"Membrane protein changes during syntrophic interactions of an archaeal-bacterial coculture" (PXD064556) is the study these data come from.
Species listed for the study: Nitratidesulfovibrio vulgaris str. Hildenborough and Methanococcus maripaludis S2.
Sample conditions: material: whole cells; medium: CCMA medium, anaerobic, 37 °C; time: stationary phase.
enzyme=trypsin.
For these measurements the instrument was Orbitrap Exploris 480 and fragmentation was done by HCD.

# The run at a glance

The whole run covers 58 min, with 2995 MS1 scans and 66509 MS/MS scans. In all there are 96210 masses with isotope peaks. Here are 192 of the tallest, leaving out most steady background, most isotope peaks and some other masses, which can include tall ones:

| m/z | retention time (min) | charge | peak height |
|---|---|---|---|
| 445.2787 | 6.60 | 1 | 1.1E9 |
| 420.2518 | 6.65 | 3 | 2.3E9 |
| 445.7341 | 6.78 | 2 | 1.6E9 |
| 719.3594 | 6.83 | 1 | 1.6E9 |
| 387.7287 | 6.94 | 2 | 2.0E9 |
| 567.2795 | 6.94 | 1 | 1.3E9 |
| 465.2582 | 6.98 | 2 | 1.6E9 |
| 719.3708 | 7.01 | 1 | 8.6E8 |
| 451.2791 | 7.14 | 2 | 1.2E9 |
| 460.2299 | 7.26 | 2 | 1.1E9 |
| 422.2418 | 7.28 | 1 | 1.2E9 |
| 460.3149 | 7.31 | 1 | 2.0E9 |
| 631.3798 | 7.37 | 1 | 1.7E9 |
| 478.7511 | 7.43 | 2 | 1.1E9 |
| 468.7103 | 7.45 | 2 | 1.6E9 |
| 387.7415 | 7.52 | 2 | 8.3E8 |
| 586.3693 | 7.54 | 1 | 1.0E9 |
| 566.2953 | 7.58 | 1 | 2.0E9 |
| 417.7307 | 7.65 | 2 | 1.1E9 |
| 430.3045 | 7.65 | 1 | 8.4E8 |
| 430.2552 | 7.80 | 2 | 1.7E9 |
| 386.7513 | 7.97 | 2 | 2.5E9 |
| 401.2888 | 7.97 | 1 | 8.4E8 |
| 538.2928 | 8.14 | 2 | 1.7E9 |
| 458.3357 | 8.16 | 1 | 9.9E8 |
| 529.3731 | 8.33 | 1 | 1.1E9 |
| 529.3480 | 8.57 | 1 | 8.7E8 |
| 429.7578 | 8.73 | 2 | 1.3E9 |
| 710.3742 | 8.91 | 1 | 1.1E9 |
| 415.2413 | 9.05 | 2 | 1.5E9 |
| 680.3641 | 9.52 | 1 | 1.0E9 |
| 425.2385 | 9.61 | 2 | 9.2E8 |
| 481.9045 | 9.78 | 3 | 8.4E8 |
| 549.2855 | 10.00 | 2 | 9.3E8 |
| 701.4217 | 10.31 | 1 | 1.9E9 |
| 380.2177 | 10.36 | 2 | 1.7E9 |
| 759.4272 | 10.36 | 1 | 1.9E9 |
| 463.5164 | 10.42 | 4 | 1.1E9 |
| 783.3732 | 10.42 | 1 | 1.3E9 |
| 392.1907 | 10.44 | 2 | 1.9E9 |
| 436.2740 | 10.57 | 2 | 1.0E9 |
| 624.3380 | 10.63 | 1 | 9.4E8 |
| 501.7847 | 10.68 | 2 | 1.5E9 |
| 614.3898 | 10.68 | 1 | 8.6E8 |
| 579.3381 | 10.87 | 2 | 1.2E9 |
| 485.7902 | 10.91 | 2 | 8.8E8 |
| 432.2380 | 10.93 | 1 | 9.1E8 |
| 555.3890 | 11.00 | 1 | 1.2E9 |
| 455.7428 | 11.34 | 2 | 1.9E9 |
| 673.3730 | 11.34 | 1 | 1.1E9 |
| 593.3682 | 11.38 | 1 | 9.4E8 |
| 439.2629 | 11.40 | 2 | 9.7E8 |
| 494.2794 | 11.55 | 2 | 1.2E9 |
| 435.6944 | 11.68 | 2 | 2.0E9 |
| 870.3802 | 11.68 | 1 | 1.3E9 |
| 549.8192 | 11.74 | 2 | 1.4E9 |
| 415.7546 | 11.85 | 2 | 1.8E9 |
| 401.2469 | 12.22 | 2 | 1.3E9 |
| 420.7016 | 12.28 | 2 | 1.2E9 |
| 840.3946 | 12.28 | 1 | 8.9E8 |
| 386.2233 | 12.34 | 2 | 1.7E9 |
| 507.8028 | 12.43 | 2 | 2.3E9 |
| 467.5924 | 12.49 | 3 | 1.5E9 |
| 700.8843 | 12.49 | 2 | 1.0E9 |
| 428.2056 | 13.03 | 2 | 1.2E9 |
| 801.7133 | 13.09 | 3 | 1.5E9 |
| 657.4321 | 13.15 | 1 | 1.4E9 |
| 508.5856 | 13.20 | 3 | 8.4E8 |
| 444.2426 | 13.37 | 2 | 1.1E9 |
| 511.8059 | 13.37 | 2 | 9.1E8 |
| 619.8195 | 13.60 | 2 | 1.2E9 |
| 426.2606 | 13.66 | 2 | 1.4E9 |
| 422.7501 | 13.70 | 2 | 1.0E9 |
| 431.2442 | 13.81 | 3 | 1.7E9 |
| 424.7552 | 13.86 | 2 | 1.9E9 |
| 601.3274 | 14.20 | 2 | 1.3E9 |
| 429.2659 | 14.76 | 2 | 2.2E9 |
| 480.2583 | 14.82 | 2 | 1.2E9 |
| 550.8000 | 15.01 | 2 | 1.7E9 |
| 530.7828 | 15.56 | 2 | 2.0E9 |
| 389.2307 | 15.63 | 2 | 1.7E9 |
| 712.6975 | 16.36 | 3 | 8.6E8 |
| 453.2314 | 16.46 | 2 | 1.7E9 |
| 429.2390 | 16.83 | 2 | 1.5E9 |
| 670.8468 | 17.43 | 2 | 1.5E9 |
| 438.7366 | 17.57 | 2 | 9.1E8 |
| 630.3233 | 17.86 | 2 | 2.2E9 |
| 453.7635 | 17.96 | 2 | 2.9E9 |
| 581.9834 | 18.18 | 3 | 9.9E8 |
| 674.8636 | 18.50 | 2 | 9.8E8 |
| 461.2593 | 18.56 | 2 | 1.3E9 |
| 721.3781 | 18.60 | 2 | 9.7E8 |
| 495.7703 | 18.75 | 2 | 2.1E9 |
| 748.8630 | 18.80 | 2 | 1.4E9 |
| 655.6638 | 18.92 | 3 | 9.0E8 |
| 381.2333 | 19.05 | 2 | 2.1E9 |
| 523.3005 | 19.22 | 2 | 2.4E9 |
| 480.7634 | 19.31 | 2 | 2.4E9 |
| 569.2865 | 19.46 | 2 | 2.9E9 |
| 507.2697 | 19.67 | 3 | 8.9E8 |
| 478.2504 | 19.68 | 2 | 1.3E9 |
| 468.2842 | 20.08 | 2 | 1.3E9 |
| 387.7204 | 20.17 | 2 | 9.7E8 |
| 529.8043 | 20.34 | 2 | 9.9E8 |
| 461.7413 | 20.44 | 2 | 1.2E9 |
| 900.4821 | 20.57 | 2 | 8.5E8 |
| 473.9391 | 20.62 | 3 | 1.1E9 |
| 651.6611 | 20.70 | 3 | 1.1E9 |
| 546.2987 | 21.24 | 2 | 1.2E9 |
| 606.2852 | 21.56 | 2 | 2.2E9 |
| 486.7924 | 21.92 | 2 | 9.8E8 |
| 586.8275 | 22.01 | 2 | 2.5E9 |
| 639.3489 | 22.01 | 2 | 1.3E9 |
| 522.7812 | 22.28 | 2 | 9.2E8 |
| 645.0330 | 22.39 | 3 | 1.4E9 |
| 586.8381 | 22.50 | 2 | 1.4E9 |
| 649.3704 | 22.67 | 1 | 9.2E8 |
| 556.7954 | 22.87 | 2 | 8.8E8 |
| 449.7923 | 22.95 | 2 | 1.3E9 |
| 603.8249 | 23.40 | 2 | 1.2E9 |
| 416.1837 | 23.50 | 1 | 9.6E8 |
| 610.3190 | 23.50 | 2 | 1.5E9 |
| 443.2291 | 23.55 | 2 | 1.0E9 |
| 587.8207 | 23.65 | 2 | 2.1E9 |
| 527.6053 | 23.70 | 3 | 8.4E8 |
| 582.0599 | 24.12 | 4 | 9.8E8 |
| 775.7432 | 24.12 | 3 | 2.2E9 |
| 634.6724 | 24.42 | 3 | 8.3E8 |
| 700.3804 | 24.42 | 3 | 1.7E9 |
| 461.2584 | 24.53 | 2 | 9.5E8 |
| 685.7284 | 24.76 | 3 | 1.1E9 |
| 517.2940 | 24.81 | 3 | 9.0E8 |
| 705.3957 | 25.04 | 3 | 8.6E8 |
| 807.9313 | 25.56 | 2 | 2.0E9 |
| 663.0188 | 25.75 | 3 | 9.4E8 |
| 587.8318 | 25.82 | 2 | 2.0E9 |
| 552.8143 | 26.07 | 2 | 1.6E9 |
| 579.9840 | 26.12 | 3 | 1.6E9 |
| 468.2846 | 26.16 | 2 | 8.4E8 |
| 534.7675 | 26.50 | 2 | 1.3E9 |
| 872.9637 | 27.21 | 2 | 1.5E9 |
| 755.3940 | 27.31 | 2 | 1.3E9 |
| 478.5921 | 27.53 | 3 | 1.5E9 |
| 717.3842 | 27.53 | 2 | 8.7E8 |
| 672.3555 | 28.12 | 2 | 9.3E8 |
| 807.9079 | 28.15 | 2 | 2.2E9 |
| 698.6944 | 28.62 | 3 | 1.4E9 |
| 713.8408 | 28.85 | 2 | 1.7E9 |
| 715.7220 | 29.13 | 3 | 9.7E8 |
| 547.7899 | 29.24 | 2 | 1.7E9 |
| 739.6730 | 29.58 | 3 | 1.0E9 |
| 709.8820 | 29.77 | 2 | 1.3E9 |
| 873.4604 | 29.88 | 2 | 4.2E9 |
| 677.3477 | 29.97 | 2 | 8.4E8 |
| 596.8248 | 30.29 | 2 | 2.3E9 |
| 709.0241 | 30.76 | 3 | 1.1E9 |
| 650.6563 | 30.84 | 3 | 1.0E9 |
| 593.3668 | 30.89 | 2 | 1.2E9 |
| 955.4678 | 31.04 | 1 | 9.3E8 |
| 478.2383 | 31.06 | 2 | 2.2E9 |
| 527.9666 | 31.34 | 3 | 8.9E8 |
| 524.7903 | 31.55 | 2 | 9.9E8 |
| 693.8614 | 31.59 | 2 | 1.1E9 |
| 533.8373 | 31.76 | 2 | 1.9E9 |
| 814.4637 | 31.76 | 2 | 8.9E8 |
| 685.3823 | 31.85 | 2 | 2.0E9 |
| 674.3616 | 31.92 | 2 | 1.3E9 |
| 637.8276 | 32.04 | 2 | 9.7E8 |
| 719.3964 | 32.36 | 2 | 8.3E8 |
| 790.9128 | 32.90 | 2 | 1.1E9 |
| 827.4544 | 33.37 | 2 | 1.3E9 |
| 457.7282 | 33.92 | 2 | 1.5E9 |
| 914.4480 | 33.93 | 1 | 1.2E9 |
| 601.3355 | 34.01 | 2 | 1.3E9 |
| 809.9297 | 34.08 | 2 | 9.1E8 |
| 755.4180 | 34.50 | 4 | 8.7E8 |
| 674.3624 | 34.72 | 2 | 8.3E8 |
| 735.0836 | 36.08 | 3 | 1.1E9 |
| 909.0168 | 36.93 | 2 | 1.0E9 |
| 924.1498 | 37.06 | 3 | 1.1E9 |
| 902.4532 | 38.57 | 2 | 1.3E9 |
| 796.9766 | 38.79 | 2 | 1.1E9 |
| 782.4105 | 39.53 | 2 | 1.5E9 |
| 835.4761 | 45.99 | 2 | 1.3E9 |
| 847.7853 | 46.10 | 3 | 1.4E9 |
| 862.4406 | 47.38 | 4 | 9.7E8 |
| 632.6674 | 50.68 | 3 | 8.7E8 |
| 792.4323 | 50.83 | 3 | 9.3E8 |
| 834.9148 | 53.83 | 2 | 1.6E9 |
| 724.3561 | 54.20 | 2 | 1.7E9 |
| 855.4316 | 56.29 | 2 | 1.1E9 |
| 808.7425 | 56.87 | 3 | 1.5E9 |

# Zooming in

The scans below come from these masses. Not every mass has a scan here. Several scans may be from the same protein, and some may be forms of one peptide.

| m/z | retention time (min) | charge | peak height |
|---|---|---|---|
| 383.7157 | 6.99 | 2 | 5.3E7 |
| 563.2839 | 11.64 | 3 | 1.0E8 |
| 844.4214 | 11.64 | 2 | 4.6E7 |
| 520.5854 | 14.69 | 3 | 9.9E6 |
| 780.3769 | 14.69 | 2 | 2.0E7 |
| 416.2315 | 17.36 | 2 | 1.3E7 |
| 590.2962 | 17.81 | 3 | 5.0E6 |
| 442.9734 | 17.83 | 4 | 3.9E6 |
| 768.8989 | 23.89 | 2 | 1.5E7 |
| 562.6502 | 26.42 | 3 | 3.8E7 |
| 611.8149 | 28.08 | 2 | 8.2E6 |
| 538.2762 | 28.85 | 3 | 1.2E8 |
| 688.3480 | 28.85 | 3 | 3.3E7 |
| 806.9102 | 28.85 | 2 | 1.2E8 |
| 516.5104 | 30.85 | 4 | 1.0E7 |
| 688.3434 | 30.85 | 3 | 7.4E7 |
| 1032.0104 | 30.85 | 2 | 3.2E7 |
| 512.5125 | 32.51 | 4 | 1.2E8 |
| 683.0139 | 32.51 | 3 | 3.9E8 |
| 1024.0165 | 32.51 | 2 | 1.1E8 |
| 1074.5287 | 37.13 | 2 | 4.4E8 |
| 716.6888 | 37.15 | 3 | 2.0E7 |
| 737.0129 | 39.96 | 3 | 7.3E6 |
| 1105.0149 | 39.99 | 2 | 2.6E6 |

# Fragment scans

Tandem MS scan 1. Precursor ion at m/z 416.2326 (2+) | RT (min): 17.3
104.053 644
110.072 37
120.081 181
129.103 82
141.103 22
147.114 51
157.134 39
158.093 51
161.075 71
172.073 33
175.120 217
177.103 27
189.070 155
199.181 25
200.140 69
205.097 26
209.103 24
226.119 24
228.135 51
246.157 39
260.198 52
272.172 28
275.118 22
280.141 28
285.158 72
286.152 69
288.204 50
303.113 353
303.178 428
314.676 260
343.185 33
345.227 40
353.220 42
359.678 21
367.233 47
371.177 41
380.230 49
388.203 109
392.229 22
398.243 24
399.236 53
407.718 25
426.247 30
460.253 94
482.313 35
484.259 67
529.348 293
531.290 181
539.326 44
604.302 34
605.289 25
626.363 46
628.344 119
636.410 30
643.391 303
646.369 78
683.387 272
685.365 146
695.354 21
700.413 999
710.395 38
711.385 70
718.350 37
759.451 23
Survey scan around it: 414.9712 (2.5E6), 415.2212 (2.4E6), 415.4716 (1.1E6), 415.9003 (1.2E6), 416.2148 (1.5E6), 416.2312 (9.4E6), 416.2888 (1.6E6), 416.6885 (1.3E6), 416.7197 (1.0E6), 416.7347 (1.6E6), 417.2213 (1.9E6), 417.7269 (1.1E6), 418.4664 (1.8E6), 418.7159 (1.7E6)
Leading candidate: MGNLIGAR
Confidence: 99%
Peak assignments: [(175.120, "y1 +R"), (246.157, "y2 +A"), (303.178, "y3 +G"), (529.348, "y5 +LI"), (643.391, "y6 +N"), (700.413, "y7 +G"), (189.070, "b2 +MG"), (303.113, "b3 +N"), (158.093, "y1-NH3"), (286.152, "y3-NH3"), (399.236, "y4-NH3"), (626.363, "y6-NH3"), (683.387, "y7-NH3"), (161.075, "a2"), (275.118, "a3"), (407.718, "precursor-NH3^2+"), (172.073, "int GN"), (200.140, "int NL-CO"), (228.135, "int NL"), (285.158, "int GNL"), (398.243, "int GNLI"), (104.053, "M immonium")]

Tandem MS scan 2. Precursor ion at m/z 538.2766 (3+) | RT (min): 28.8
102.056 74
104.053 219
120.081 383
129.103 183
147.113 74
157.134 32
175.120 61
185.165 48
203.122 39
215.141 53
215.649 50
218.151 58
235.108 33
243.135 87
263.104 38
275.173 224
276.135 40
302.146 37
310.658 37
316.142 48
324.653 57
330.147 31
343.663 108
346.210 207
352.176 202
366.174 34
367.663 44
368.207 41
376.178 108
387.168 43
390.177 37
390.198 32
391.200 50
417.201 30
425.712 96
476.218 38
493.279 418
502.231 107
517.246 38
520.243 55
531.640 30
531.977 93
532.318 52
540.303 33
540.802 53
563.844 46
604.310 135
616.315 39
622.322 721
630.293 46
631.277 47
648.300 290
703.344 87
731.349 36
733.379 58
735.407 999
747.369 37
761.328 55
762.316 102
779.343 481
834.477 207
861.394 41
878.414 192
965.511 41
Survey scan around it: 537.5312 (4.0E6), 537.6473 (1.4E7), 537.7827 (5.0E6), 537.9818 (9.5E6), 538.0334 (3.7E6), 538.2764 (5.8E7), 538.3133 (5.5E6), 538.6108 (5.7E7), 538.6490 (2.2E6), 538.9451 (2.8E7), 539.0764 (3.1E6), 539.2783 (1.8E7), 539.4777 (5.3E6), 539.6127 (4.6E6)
Leading candidate: FDKEQMVIEFAGAK
Confidence: 99%
Peak assignments: [(147.113, "y1 +K"), (218.151, "y2 +A"), (275.173, "y3 +G"), (346.210, "y4 +A"), (493.279, "y5 +F"), (622.322, "y6 +E"), (735.407, "y7 +I"), (368.207, "y7^2+"), (834.477, "y8 +V"), (965.511, "y9 +M"), (733.379, "y13^2+"), (263.104, "b2 +FD"), (391.200, "b3 +K"), (520.243, "b4 +E"), (648.300, "b5 +Q"), (324.653, "b5^2+"), (779.343, "b6 +M"), (390.177, "b6^2+"), (878.414, "b7 +V"), (129.103, "y1-H2O"), (604.310, "y6-H2O"), (502.231, "b4-H2O"), (630.293, "b5-H2O"), (631.277, "b5-NH3"), (316.142, "b5-NH3^2+"), (761.328, "b6-H2O"), (762.316, "b6-NH3"), (235.108, "a2"), (215.141, "int IE-CO"), (243.135, "int IE"), (276.135, "int FAG"), (517.246, "int KEQM"), (102.056, "E immonium"), (104.053, "M immonium"), (120.081, "F immonium")]

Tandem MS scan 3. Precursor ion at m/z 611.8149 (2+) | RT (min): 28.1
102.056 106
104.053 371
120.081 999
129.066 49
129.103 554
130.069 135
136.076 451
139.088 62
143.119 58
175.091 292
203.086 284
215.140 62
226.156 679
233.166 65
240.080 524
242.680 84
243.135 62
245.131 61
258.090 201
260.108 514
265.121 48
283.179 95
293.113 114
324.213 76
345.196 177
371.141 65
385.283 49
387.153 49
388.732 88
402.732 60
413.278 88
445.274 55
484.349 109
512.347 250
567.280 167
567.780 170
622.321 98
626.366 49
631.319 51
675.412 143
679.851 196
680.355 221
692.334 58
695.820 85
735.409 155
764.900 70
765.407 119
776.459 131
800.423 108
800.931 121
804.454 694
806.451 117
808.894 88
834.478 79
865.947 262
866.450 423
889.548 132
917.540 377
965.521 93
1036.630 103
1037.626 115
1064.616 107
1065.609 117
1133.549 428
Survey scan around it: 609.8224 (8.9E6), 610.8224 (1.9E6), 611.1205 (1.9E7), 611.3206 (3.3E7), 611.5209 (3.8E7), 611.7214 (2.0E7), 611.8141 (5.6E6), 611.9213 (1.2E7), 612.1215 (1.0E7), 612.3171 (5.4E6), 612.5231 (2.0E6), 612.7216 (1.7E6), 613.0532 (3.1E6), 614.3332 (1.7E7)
Against scan 2, this peptide measures about 390.19 Da lighter. Recurring here: scan 2's y6, y7, y8 and y9.
Leading candidate: EQMVIEFAGAK
Confidence: 90%
Peak assignments: [(622.321, "y6"), (735.409, "y7 +I"), (834.478, "y8 +V"), (965.521, "y9 +M"), (129.103, "y1-H2O"), (371.141, "b3-H2O"), (102.056, "a1"), (104.053, "M immonium"), (120.081, "F immonium")]

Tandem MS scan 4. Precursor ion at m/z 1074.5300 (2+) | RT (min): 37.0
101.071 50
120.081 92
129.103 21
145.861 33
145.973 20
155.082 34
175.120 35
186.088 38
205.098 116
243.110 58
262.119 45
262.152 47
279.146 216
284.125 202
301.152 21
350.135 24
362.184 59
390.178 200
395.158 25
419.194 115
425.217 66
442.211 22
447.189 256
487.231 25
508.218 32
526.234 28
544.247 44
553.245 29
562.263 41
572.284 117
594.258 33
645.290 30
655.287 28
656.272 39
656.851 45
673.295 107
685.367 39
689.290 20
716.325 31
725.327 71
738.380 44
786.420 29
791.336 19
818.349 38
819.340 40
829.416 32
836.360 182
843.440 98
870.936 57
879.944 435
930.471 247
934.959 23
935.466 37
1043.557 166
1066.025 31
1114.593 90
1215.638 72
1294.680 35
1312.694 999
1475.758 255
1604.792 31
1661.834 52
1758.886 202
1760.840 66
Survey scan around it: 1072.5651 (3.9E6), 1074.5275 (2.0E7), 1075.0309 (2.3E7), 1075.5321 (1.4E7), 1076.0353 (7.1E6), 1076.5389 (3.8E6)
Leading candidate: FGGQPGEYPTALSGTIFYSR
Confidence: 99%
Peak assignments: [(175.120, "y1 +R"), (262.152, "y2 +S"), (425.217, "y3 +Y"), (572.284, "y4 +F"), (685.367, "y5 +I"), (786.420, "y6 +T"), (843.440, "y7 +G"), (930.471, "y8 +S"), (1043.557, "y9 +L"), (1114.593, "y10 +A"), (1215.638, "y11 +T"), (1312.694, "y12 +P"), (656.851, "y12^2+"), (1475.758, "y13 +Y"), (738.380, "y13^2+"), (1604.792, "y14 +E"), (1661.834, "y15 +G"), (1758.886, "y16 +P"), (879.944, "y16^2+"), (205.098, "b2 +FG"), (262.119, "b3 +G"), (390.178, "b4 +Q"), (487.231, "b5 +P"), (544.247, "b6 +G"), (673.295, "b7 +E"), (836.360, "b8 +Y"), (1294.680, "y12-H2O"), (870.936, "y16-H2O^2+"), (934.959, "y17-H2O^2+"), (935.466, "y17-NH3^2+"), (655.287, "b7-H2O"), (656.272, "b7-NH3"), (818.349, "b8-H2O"), (819.340, "b8-NH3"), (362.184, "a4"), (155.082, "int PG"), (186.088, "int GQ"), (243.110, "int GGQ"), (284.125, "int PGE"), (350.135, "int GEY"), (447.189, "int PGEY"), (645.290, "int PGEYPT"), (101.071, "Q immonium"), (120.081, "F immonium")]

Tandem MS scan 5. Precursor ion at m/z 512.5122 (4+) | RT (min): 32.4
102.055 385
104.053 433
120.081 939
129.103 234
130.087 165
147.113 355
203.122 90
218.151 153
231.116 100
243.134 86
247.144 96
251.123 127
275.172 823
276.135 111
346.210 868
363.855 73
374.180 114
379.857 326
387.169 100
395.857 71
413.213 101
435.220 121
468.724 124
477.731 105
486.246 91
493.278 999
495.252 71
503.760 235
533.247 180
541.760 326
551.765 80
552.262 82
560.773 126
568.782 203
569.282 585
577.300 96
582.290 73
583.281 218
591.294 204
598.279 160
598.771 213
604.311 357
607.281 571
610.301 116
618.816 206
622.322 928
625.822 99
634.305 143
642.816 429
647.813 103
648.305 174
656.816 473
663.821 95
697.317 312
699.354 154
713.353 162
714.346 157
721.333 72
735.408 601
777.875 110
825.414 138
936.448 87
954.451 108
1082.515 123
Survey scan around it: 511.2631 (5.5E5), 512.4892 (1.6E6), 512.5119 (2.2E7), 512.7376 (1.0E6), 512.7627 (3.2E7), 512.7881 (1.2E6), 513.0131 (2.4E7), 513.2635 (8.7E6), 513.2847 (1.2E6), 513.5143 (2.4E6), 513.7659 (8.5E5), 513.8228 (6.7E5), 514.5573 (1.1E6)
Relative to scan 2, this peptide measures about 434.21 Da heavier. Shared peaks include scan 2's y1, y2, y3, y4, y5, y6 and y7. Moved by the same mass, divided by the ion's charge: that scan's b2 to 697.317 (b5 here), b3 to 825.414 (b6 here), b4 to 954.451 (b7 here), b5 to 1082.515 (b8 here), b5^2+ to 541.760 (b8^2+ here).
Leading candidate: MFRFDKEQMVIEFAGAK
Confidence: 99%
Peak assignments: [(147.113, "y1 +K"), (218.151, "y2 +A"), (275.172, "y3 +G"), (346.210, "y4 +A"), (493.278, "y5 +F"), (247.144, "y5^2+"), (622.322, "y6 +E"), (735.408, "y7 +I"), (435.220, "b3 +MFR"), (582.290, "b4 +F"), (697.317, "b5 +D"), (825.414, "b6 +K"), (413.213, "b6^2+"), (954.451, "b7 +E"), (477.731, "b7^2+"), (1082.515, "b8 +Q"), (541.760, "b8^2+"), (607.281, "b9^2+ +M"), (656.816, "b10^2+ +V"), (713.353, "b11^2+ +I"), (777.875, "b12^2+ +E"), (634.305, "b16^3+"), (129.103, "y1-H2O"), (130.087, "y1-NH3"), (604.311, "y6-H2O"), (936.448, "b7-H2O"), (468.724, "b7-H2O^2+"), (533.247, "b8-NH3^2+"), (598.279, "b9-H2O^2+"), (598.771, "b9-NH3^2+"), (647.813, "b10-H2O^2+"), (648.305, "b10-NH3^2+"), (251.123, "a2"), (203.122, "int MV-CO"), (231.116, "int MV"), (243.134, "int IE"), (276.135, "int FAG"), (102.055, "E immonium"), (104.053, "M immonium"), (120.081, "F immonium")]

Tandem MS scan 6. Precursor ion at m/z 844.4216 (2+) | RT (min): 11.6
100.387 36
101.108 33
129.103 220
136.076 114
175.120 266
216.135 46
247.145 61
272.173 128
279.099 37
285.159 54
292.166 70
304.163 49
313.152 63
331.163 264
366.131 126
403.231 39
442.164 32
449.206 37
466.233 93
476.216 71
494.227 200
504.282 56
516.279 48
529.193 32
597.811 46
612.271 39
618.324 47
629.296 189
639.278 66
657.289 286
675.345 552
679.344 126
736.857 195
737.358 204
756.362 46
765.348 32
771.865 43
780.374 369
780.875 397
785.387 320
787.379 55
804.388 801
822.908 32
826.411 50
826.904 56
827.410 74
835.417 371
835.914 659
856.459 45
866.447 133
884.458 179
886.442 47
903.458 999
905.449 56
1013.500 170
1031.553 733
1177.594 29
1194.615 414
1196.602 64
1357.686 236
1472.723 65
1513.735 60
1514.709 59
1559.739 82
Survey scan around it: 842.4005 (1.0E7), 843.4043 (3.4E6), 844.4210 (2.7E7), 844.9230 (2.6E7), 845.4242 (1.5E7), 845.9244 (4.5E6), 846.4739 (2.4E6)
Leading candidate: KSDYYKVEGNTVER
Confidence: 99%
Peak assignments: [(175.120, "y1 +R"), (304.163, "y2 +E"), (403.231, "y3 +V"), (504.282, "y4 +T"), (618.324, "y5 +N"), (675.345, "y6 +G"), (804.388, "y7 +E"), (903.458, "y8 +V"), (1031.553, "y9 +K"), (516.279, "y9^2+"), (1194.615, "y10 +Y"), (597.811, "y10^2+"), (1357.686, "y11 +Y"), (679.344, "y11^2+"), (736.857, "y12^2+ +D"), (1559.739, "y13 +S"), (780.374, "y13^2+"), (216.135, "b2 +KS"), (331.163, "b3 +D"), (494.227, "b4 +Y"), (657.289, "b5 +Y"), (785.387, "b6 +K"), (884.458, "b7 +V"), (1013.500, "b8 +E"), (1513.735, "b13"), (1177.594, "y10-NH3"), (771.865, "y13-NH3^2+"), (313.152, "b3-H2O"), (476.216, "b4-H2O"), (639.278, "b5-H2O"), (866.447, "b7-H2O"), (101.108, "a1"), (466.233, "a4"), (629.296, "a5"), (856.459, "a7"), (835.417, "precursor-H2O^2+"), (835.914, "precursor-NH3^2+"), (279.099, "int DY"), (292.166, "int YK"), (366.131, "int SDY"), (442.164, "int DYY"), (529.193, "int SDYY"), (136.076, "Y immonium"), (737.358, "y12^2+ iso1"), (780.875, "y13^2+ iso1")]

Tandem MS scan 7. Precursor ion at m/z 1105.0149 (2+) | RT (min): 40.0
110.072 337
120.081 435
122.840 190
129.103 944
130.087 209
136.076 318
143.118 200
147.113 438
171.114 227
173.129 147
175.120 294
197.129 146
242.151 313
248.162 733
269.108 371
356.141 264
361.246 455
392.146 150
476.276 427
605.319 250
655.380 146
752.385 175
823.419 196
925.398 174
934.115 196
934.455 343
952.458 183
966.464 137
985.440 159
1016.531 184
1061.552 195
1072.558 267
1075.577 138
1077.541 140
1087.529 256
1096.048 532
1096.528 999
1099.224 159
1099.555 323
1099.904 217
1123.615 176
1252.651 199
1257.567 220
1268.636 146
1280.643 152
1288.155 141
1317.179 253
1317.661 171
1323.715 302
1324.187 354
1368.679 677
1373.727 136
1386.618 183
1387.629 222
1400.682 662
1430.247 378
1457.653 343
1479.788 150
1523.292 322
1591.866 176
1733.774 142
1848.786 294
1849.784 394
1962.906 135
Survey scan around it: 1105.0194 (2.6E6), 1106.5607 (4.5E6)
Leading candidate: GLAYSEMGRYEEAFEDLTK
Confidence: 99%
Peak assignments: [(147.113, "y1 +K"), (248.162, "y2 +T"), (361.246, "y3 +L"), (476.276, "y4 +D"), (605.319, "y5 +E"), (752.385, "y6 +F"), (823.419, "y7 +A"), (952.458, "y8 +E"), (1400.682, "y11 +RYE"), (171.114, "b2 +GL"), (242.151, "b3 +A"), (1257.567, "b11"), (1386.618, "b12 +E"), (1457.653, "b13 +A"), (1733.774, "b15 +FE"), (1848.786, "b16 +D"), (129.103, "y1-H2O"), (130.087, "y1-NH3"), (934.455, "y8-H2O"), (143.118, "a2"), (392.146, "int FED"), (120.081, "F immonium"), (136.076, "Y immonium"), (1387.629, "b12 iso1"), (1849.784, "b16 iso1")]

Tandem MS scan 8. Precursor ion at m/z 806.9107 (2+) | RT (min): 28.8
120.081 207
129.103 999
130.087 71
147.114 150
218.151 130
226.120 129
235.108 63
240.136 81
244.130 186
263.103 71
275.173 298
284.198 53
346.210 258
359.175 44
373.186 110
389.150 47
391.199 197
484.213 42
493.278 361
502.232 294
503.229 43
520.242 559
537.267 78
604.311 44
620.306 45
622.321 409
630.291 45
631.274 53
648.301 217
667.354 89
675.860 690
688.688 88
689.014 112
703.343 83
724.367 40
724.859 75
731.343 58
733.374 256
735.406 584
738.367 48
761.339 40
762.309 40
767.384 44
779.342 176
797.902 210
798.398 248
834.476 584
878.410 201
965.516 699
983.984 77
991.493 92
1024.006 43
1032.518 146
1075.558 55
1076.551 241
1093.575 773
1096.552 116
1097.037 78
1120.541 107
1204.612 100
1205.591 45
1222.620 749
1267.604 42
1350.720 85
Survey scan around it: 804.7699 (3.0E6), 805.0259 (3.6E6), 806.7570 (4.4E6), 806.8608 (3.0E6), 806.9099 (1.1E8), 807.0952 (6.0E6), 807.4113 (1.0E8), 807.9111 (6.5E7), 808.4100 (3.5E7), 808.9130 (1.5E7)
The same neutral mass as scan 2, at another charge and at about the same time. Recurring here: scan 2's y3, y4, y5, y6, y7, y8, y9 and y13^2+.
Leading candidate: FDKEQMVIEFAGAK
Confidence: 99%
Peak assignments: [(147.114, "y1 +K"), (218.151, "y2 +A"), (275.173, "y3 +G"), (346.210, "y4 +A"), (493.278, "y5 +F"), (622.321, "y6 +E"), (735.406, "y7 +I"), (834.476, "y8 +V"), (965.516, "y9 +M"), (1093.575, "y10 +Q"), (1222.620, "y11 +E"), (1350.720, "y12 +K"), (675.860, "y12^2+"), (733.374, "y13^2+ +D"), (263.103, "b2 +FD"), (391.199, "b3 +K"), (520.242, "b4 +E"), (648.301, "b5 +Q"), (779.342, "b6 +M"), (878.410, "b7 +V"), (991.493, "b8 +I"), (1120.541, "b9 +E"), (1267.604, "b10 +F"), (129.103, "y1-H2O"), (130.087, "y1-NH3"), (604.311, "y6-H2O"), (1075.558, "y10-H2O"), (1076.551, "y10-NH3"), (1204.612, "y11-H2O"), (1205.591, "y11-NH3"), (667.354, "y12-NH3^2+"), (724.367, "y13-H2O^2+"), (373.186, "b3-H2O"), (502.232, "b4-H2O"), (630.291, "b5-H2O"), (631.274, "b5-NH3"), (761.339, "b6-H2O"), (762.309, "b6-NH3"), (235.108, "a2"), (620.306, "a5"), (797.902, "precursor-H2O^2+"), (798.398, "precursor-NH3^2+"), (244.130, "int DK"), (359.175, "int QMV"), (389.150, "int EQM"), (120.081, "F immonium")]

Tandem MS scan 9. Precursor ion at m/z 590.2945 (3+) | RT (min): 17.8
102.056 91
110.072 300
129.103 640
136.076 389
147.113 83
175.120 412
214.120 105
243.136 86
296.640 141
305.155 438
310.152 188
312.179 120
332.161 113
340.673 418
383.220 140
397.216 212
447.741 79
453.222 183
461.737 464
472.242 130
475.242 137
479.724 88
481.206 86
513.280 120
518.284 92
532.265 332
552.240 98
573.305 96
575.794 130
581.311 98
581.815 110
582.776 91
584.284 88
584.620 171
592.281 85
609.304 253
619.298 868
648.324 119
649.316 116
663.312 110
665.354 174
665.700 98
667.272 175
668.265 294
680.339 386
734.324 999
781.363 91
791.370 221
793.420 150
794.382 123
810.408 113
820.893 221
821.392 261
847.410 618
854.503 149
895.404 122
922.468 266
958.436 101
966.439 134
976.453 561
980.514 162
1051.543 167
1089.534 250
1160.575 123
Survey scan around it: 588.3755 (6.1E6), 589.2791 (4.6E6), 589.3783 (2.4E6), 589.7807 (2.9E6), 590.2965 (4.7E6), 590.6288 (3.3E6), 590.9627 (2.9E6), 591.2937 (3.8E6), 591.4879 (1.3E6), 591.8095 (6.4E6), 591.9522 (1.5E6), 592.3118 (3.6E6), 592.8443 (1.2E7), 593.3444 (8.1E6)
Leading candidate: KDLDHALELDSGYHR
Confidence: 99%
Peak assignments: [(175.120, "y1 +R"), (312.179, "y2 +H"), (475.242, "y3 +Y"), (532.265, "y4 +G"), (619.298, "y5 +S"), (310.152, "y5^2+"), (734.324, "y6 +D"), (847.410, "y7 +L"), (976.453, "y8 +E"), (1089.534, "y9 +L"), (1160.575, "y10 +A"), (649.316, "y11^2+ +H"), (820.893, "y14^2+ +DLD"), (472.242, "b4"), (609.304, "b5 +H"), (305.155, "b5^2+"), (680.339, "b6 +A"), (340.673, "b6^2+"), (793.420, "b7 +L"), (397.216, "b7^2+"), (922.468, "b8 +E"), (461.737, "b8^2+"), (518.284, "b9^2+ +L"), (575.794, "b10^2+ +D"), (958.436, "y8-H2O"), (479.724, "y8-H2O^2+"), (592.281, "b5-NH3"), (296.640, "b5-NH3^2+"), (663.312, "b6-NH3"), (332.161, "b6-NH3^2+"), (453.222, "b8-NH3^2+"), (584.620, "precursor-NH3^3+"), (243.136, "int LE"), (481.206, "int DLDH"), (102.056, "E immonium"), (110.072, "H immonium"), (136.076, "Y immonium"), (821.392, "y14^2+ iso1")]

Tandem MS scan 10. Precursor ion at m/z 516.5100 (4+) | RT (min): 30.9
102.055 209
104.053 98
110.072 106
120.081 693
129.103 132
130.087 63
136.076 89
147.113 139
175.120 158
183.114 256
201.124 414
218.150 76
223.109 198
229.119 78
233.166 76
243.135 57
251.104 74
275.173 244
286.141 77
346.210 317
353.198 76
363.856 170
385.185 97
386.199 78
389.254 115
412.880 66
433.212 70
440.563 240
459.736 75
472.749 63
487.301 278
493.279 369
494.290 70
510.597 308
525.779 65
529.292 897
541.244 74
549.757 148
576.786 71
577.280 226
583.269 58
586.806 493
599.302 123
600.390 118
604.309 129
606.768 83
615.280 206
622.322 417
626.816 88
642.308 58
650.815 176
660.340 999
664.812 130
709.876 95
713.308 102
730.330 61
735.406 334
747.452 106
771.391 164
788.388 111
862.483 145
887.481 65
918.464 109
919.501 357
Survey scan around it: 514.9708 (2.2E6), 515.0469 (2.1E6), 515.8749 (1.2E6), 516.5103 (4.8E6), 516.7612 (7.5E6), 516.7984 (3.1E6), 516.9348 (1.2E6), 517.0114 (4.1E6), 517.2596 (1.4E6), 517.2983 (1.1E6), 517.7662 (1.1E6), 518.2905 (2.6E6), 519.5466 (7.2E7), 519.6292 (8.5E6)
Compared with scan 5, this peptide measures about 15.99 Da heavier. Shared peaks include scan 5's y1, y2, y3, y4, y5, y6 and y7. Shifted by that mass, divided by the ion's charge: that scan's b5 to 713.308, b8^2+ to 549.757, b9^2+ to 615.280, b10^2+ to 664.812.
Leading candidate: M(ox)FRFDKEQMVIEFAGAK
Confidence: 98%
Peak assignments: [(147.113, "y1 +K"), (218.150, "y2 +A"), (275.173, "y3 +G"), (346.210, "y4 +A"), (493.279, "y5 +F"), (622.322, "y6 +E"), (735.406, "y7 +I"), (713.308, "b5"), (549.757, "b8^2+ +KEQ"), (615.280, "b9^2+ +M"), (664.812, "b10^2+ +V"), (129.103, "y1-H2O"), (130.087, "y1-NH3"), (201.124, "y2-NH3"), (604.309, "y6-H2O"), (541.244, "b8-NH3^2+"), (606.768, "b9-NH3^2+"), (102.055, "E immonium"), (104.053, "M immonium"), (120.081, "F immonium")]

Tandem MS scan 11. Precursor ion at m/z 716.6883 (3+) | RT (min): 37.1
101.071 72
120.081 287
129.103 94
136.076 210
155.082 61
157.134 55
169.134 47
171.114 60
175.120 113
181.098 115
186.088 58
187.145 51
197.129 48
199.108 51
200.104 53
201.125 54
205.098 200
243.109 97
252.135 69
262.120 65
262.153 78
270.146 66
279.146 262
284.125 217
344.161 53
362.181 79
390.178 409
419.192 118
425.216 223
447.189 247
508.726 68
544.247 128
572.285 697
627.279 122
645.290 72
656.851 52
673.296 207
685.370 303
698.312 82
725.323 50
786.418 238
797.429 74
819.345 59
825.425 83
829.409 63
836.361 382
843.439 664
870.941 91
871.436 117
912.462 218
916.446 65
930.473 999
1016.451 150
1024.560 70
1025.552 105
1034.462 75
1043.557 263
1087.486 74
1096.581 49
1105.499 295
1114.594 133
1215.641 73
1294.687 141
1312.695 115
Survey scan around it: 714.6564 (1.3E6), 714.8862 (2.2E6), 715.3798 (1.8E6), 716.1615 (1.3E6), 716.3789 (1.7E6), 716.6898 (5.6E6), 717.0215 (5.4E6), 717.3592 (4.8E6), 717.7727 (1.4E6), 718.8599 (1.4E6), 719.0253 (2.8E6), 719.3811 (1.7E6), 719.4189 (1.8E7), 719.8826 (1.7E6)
Same neutral mass as scan 4, at another charge and at about the same time. The peaks in common include that scan's y6, y7, y8, y9, y10, y11, y12 and y12^2+.
Leading candidate: FGGQPGEYPTALSGTIFYSR
Confidence: 99%
Peak assignments: [(175.120, "y1 +R"), (262.153, "y2 +S"), (425.216, "y3 +Y"), (572.285, "y4 +F"), (685.370, "y5 +I"), (786.418, "y6 +T"), (843.439, "y7 +G"), (930.473, "y8 +S"), (1043.557, "y9 +L"), (1114.594, "y10 +A"), (1215.641, "y11 +T"), (1312.695, "y12 +P"), (656.851, "y12^2+"), (205.098, "b2 +FG"), (262.120, "b3 +G"), (390.178, "b4 +Q"), (673.296, "b7 +PGE"), (836.361, "b8 +Y"), (1034.462, "b10 +PT"), (1105.499, "b11 +A"), (825.425, "y7-H2O"), (912.462, "y8-H2O"), (1025.552, "y9-H2O"), (1096.581, "y10-H2O"), (1294.687, "y12-H2O"), (870.941, "y16-H2O^2+"), (871.436, "y16-NH3^2+"), (1016.451, "b10-H2O"), (1087.486, "b11-H2O"), (362.181, "a4"), (155.082, "int PG"), (171.114, "int PT-CO"), (181.098, "int PT-H2O"), (186.088, "int GQ"), (199.108, "int PT"), (201.125, "int LS"), (243.109, "int GGQ"), (252.135, "int PTA-H2O"), (270.146, "int PTA"), (284.125, "int PGE"), (447.189, "int PGEY"), (544.247, "int PGEYP"), (645.290, "int PGEYPT"), (101.071, "Q immonium"), (120.081, "F immonium"), (136.076, "Y immonium")]

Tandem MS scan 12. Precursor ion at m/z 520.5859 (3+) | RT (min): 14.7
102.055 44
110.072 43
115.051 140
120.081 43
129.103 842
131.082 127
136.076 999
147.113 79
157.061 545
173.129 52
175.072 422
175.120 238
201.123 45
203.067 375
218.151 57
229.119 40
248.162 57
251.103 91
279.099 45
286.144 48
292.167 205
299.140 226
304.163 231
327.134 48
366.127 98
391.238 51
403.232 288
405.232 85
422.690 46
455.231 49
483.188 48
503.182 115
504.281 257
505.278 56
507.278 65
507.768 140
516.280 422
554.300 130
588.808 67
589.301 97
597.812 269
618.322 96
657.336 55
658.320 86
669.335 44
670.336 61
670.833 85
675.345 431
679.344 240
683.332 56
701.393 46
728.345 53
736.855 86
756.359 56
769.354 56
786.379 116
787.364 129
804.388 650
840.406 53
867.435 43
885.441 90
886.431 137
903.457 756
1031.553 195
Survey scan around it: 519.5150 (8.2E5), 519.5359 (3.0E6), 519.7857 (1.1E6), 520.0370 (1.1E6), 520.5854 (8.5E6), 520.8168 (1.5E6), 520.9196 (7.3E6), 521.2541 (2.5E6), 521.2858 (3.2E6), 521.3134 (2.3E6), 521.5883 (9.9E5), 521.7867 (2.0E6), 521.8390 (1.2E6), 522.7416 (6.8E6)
Relative to scan 6, this peptide measures about 128.09 Da lighter. The peaks in common include that scan's y6, y7, y8, y9, y9^2+, y10^2+, y11^2+ and y12^2+. Moved by the same mass: scan 6's b3 to 203.067 (b2 here), b4 to 366.127 (b3 here), b7 to 756.359 (b6 here).
Leading candidate: SDYYKVEGNTVER
Confidence: 99%
Peak assignments: [(175.120, "y1 +R"), (304.163, "y2 +E"), (403.232, "y3 +V"), (504.281, "y4 +T"), (618.322, "y5 +N"), (675.345, "y6 +G"), (804.388, "y7 +E"), (903.457, "y8 +V"), (1031.553, "y9 +K"), (516.280, "y9^2+"), (597.812, "y10^2+ +Y"), (679.344, "y11^2+ +Y"), (736.855, "y12^2+ +D"), (203.067, "b2 +SD"), (366.127, "b3 +Y"), (756.359, "b6 +YKV"), (657.336, "y6-H2O"), (658.320, "y6-NH3"), (786.379, "y7-H2O"), (787.364, "y7-NH3"), (885.441, "y8-H2O"), (886.431, "y8-NH3"), (507.278, "y9-H2O^2+"), (507.768, "y9-NH3^2+"), (588.808, "y10-H2O^2+"), (589.301, "y10-NH3^2+"), (670.336, "y11-H2O^2+"), (670.833, "y11-NH3^2+"), (728.345, "y12-NH3^2+"), (175.072, "a2"), (173.129, "int TV-CO"), (201.123, "int TV"), (229.119, "int VE"), (251.103, "int DY-CO"), (279.099, "int DY"), (292.167, "int YK"), (299.140, "int YY-CO"), (327.134, "int YY"), (391.238, "int YKV"), (455.231, "int YYK"), (554.300, "int YYKV"), (102.055, "E immonium"), (136.076, "Y immonium")]

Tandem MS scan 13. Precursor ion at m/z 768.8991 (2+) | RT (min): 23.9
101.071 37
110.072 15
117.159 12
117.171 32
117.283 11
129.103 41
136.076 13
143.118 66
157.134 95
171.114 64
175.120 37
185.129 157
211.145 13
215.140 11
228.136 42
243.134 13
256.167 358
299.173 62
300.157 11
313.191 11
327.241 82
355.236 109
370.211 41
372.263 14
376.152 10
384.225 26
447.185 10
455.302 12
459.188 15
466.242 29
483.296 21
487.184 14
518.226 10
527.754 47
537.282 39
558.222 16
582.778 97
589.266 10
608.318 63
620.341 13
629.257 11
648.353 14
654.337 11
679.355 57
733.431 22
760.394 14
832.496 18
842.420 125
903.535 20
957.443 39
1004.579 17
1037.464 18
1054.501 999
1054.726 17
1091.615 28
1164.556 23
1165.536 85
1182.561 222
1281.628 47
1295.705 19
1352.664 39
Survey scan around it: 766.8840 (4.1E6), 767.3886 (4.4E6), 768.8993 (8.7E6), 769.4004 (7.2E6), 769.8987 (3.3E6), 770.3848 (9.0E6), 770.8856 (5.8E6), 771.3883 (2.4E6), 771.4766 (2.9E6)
Leading candidate: AIAVQPDYAAAYQR
Confidence: 99%
Peak assignments: [(175.120, "y1 +R"), (466.242, "y3 +YQ"), (537.282, "y4 +A"), (608.318, "y5 +A"), (679.355, "y6 +A"), (842.420, "y7 +Y"), (957.443, "y8 +D"), (1054.501, "y9 +P"), (527.754, "y9^2+"), (1182.561, "y10 +Q"), (1281.628, "y11 +V"), (1352.664, "y12 +A"), (185.129, "b2 +AI"), (256.167, "b3 +A"), (355.236, "b4 +V"), (483.296, "b5 +Q"), (1164.556, "y10-H2O"), (1165.536, "y10-NH3"), (582.778, "y10-H2O^2+"), (157.134, "a2"), (327.241, "a4"), (455.302, "a5"), (143.118, "int AV-CO"), (171.114, "int AV"), (228.136, "int VQ"), (299.173, "int AVQ"), (376.152, "int PDY"), (518.226, "int PDYAA"), (589.266, "int PDYAAA"), (101.071, "Q immonium"), (136.076, "Y immonium")]

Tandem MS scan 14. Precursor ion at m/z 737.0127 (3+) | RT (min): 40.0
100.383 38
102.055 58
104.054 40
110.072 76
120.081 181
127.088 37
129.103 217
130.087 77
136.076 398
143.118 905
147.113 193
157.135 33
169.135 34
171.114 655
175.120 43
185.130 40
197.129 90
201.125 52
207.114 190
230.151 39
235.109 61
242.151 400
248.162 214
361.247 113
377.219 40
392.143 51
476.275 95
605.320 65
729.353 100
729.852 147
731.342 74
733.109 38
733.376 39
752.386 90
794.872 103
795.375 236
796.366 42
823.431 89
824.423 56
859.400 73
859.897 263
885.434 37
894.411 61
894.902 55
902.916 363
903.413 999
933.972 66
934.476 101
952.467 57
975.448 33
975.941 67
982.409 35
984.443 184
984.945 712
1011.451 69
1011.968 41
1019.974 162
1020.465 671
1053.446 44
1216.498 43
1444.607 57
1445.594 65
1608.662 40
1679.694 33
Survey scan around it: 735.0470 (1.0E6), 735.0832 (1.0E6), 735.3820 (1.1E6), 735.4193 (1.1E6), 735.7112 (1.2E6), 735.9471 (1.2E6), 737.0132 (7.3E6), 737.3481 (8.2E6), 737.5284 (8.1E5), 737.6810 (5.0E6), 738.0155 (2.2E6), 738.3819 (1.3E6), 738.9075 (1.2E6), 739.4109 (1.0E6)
The same neutral mass as scan 7, in a different charge state and at about the same time. Recurring here: that scan's y1, y2, y3, y4, y5, y6, y7 and y8.
Leading candidate: GLAYSEMGRYEEAFEDLTK
Confidence: 99%
Peak assignments: [(147.113, "y1 +K"), (248.162, "y2 +T"), (361.247, "y3 +L"), (476.275, "y4 +D"), (605.320, "y5 +E"), (752.386, "y6 +F"), (823.431, "y7 +A"), (952.467, "y8 +E"), (729.353, "y12^2+"), (794.872, "y13^2+ +M"), (859.400, "y14^2+ +E"), (902.916, "y15^2+ +S"), (984.443, "y16^2+ +Y"), (171.114, "b2 +GL"), (242.151, "b3 +A"), (129.103, "y1-H2O"), (130.087, "y1-NH3"), (230.151, "y2-H2O"), (1011.451, "y17-NH3^2+"), (143.118, "a2"), (731.342, "precursor-NH3^3+"), (157.135, "int LA-CO"), (185.130, "int LA"), (207.114, "int AY-CO"), (235.109, "int AY"), (102.055, "E immonium"), (104.054, "M immonium"), (120.081, "F immonium"), (136.076, "Y immonium"), (729.852, "y12^2+ iso1")]

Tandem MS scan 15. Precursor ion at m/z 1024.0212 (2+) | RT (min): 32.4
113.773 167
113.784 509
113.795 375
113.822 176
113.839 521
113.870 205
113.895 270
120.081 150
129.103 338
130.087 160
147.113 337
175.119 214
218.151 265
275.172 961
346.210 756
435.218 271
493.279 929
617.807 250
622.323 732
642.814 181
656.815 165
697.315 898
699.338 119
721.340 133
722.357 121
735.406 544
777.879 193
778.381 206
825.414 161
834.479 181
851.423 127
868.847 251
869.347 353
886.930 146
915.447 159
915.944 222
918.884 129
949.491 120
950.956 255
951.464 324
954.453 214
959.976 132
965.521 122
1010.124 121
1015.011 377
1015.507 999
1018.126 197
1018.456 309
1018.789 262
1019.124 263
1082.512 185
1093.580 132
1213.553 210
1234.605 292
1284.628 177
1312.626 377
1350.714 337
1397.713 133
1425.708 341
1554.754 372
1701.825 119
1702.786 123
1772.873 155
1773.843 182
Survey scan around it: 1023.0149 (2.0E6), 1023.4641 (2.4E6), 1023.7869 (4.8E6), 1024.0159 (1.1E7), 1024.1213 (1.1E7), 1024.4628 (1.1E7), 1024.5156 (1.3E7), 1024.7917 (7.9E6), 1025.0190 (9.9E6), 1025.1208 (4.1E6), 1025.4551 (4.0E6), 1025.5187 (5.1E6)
The same neutral mass as scan 5, at another charge and at about the same time. Recurring here: that scan's b12^2+, y1, y2, y3, y4, y5, y6 and y7.
Leading candidate: MFRFDKEQMVIEFAGAK
Confidence: 99%
Peak assignments: [(147.113, "y1 +K"), (218.151, "y2 +A"), (275.172, "y3 +G"), (346.210, "y4 +A"), (493.279, "y5 +F"), (622.323, "y6 +E"), (735.406, "y7 +I"), (834.479, "y8 +V"), (965.521, "y9 +M"), (1093.580, "y10 +Q"), (1350.714, "y12 +KE"), (435.218, "b3 +MFR"), (697.315, "b5 +FD"), (825.414, "b6 +K"), (954.453, "b7 +E"), (1082.512, "b8 +Q"), (1213.553, "b9 +M"), (1312.626, "b10 +V"), (656.815, "b10^2+"), (1425.708, "b11 +I"), (1554.754, "b12 +E"), (777.879, "b12^2+"), (1701.825, "b13 +F"), (1772.873, "b14 +A"), (886.930, "b14^2+"), (915.447, "b15^2+ +G"), (950.956, "b16^2+ +A"), (129.103, "y1-H2O"), (130.087, "y1-NH3"), (949.491, "y16-H2O^2+"), (1284.628, "a10"), (1397.713, "a11"), (1015.011, "precursor-H2O^2+"), (1015.507, "precursor-NH3^2+"), (120.081, "F immonium"), (778.381, "b12^2+ iso1"), (915.944, "b15^2+ iso1"), (951.464, "b16^2+ iso1")]

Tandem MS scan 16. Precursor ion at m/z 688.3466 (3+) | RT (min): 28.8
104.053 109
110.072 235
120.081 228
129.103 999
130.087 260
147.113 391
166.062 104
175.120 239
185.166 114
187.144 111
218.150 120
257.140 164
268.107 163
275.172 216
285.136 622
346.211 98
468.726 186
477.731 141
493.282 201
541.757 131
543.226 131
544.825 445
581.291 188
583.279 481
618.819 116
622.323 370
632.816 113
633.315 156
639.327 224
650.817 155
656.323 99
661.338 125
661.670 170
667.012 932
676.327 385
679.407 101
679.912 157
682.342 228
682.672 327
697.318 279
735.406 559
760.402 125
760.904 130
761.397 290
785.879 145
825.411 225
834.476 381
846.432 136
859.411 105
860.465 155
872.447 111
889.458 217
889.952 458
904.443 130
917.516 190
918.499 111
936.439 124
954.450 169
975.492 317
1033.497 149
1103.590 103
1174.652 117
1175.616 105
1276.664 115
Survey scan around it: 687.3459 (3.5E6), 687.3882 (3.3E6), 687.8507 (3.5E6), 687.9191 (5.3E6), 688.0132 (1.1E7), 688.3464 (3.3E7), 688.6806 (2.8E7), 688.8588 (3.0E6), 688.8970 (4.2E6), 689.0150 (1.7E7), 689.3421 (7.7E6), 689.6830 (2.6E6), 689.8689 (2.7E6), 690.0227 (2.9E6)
Same neutral mass as scan 10, at another charge, but 2 min earlier. A modification may sit on another residue here, which would move the fragments between the two sites. The peaks in common include that scan's y1, y2, y3, y4, y5, y6 and y7.
Leading candidate: MFRFDKEQM(ox)VIEFAGAK
Confidence: 99%
Peak assignments: [(147.113, "y1 +K"), (218.150, "y2 +A"), (275.172, "y3 +G"), (346.211, "y4 +A"), (493.282, "y5 +F"), (622.323, "y6 +E"), (735.406, "y7 +I"), (834.476, "y8 +V"), (697.318, "b5"), (825.411, "b6 +K"), (954.450, "b7 +E"), (477.731, "b7^2+"), (541.757, "b8^2+ +Q"), (785.879, "b12^2+"), (859.411, "b13^2+ +F"), (129.103, "y1-H2O"), (130.087, "y1-NH3"), (917.516, "y9-CH4SO"), (936.439, "b7-H2O"), (468.726, "b7-H2O^2+"), (667.012, "precursor-CH4SO^3+"), (682.342, "precursor-H2O^3+"), (682.672, "precursor-NH3^3+"), (104.053, "M immonium"), (120.081, "F immonium")]

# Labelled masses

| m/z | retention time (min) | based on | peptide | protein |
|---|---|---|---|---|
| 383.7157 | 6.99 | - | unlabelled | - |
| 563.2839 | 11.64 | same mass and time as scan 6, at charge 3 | KSDYYKVEGNTVER | rps27ae |
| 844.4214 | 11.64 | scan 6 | KSDYYKVEGNTVER | rps27ae |
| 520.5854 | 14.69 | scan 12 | SDYYKVEGNTVER | rps27ae |
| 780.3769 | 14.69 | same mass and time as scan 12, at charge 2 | SDYYKVEGNTVER | rps27ae |
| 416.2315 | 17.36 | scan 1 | MGNLIGAR | TPR domain protein (Q728H5) |
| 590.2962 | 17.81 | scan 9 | KDLDHALELDSGYHR | TPR domain protein (Q728H5) |
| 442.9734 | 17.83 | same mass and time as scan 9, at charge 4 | KDLDHALELDSGYHR | TPR domain protein (Q728H5) |
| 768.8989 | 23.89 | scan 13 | AIAVQPDYAAAYQR | TPR domain protein (Q728H5) |
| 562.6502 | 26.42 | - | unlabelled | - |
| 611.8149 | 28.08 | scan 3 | EQMVIEFAGAK | mtrH |
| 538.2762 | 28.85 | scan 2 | FDKEQMVIEFAGAK | mtrH |
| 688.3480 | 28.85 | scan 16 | MFRFDKEQM(ox)VIEFAGAK | mtrH |
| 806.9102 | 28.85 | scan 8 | FDKEQMVIEFAGAK | mtrH |
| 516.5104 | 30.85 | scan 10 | M(ox)FRFDKEQMVIEFAGAK | mtrH |
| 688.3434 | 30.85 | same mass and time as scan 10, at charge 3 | M(ox)FRFDKEQMVIEFAGAK | mtrH |
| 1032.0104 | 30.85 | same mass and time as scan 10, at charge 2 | M(ox)FRFDKEQMVIEFAGAK | mtrH |
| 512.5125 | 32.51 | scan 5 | MFRFDKEQMVIEFAGAK | mtrH |
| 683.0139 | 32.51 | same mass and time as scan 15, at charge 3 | MFRFDKEQMVIEFAGAK | mtrH |
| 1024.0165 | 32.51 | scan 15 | MFRFDKEQMVIEFAGAK | mtrH |
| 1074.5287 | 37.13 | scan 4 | FGGQPGEYPTALSGTIFYSR | mtrH |
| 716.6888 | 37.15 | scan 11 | FGGQPGEYPTALSGTIFYSR | mtrH |
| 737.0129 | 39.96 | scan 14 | GLAYSEMGRYEEAFEDLTK | TPR domain protein (Q728H5) |
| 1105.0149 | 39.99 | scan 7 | GLAYSEMGRYEEAFEDLTK | TPR domain protein (Q728H5) |

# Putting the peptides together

- Scans 1, 7, 9, 13 and 14: 4 peptides of TPR domain protein (DVU_2628, Q728H5, Nitratidesulfovibrio vulgaris). These scans cover residues 72-85, 87-105 and 126-148 of its 192 residues.
- Scans 2, 3, 4, 5, 8, 10, 11, 15 and 16: 4 peptides of Tetrahydromethanopterin S-methyltransferase subunit H (mtrH, Q6LWY7, Methanococcus maripaludis). These scans cover residues 1-37 of its 319 residues.
- Scans 6 and 12: 2 peptides of Small ribosomal subunit protein eS31 (rps27ae, Q6M029, Methanococcus maripaludis). These scans cover residues 13-26 of its 67 residues.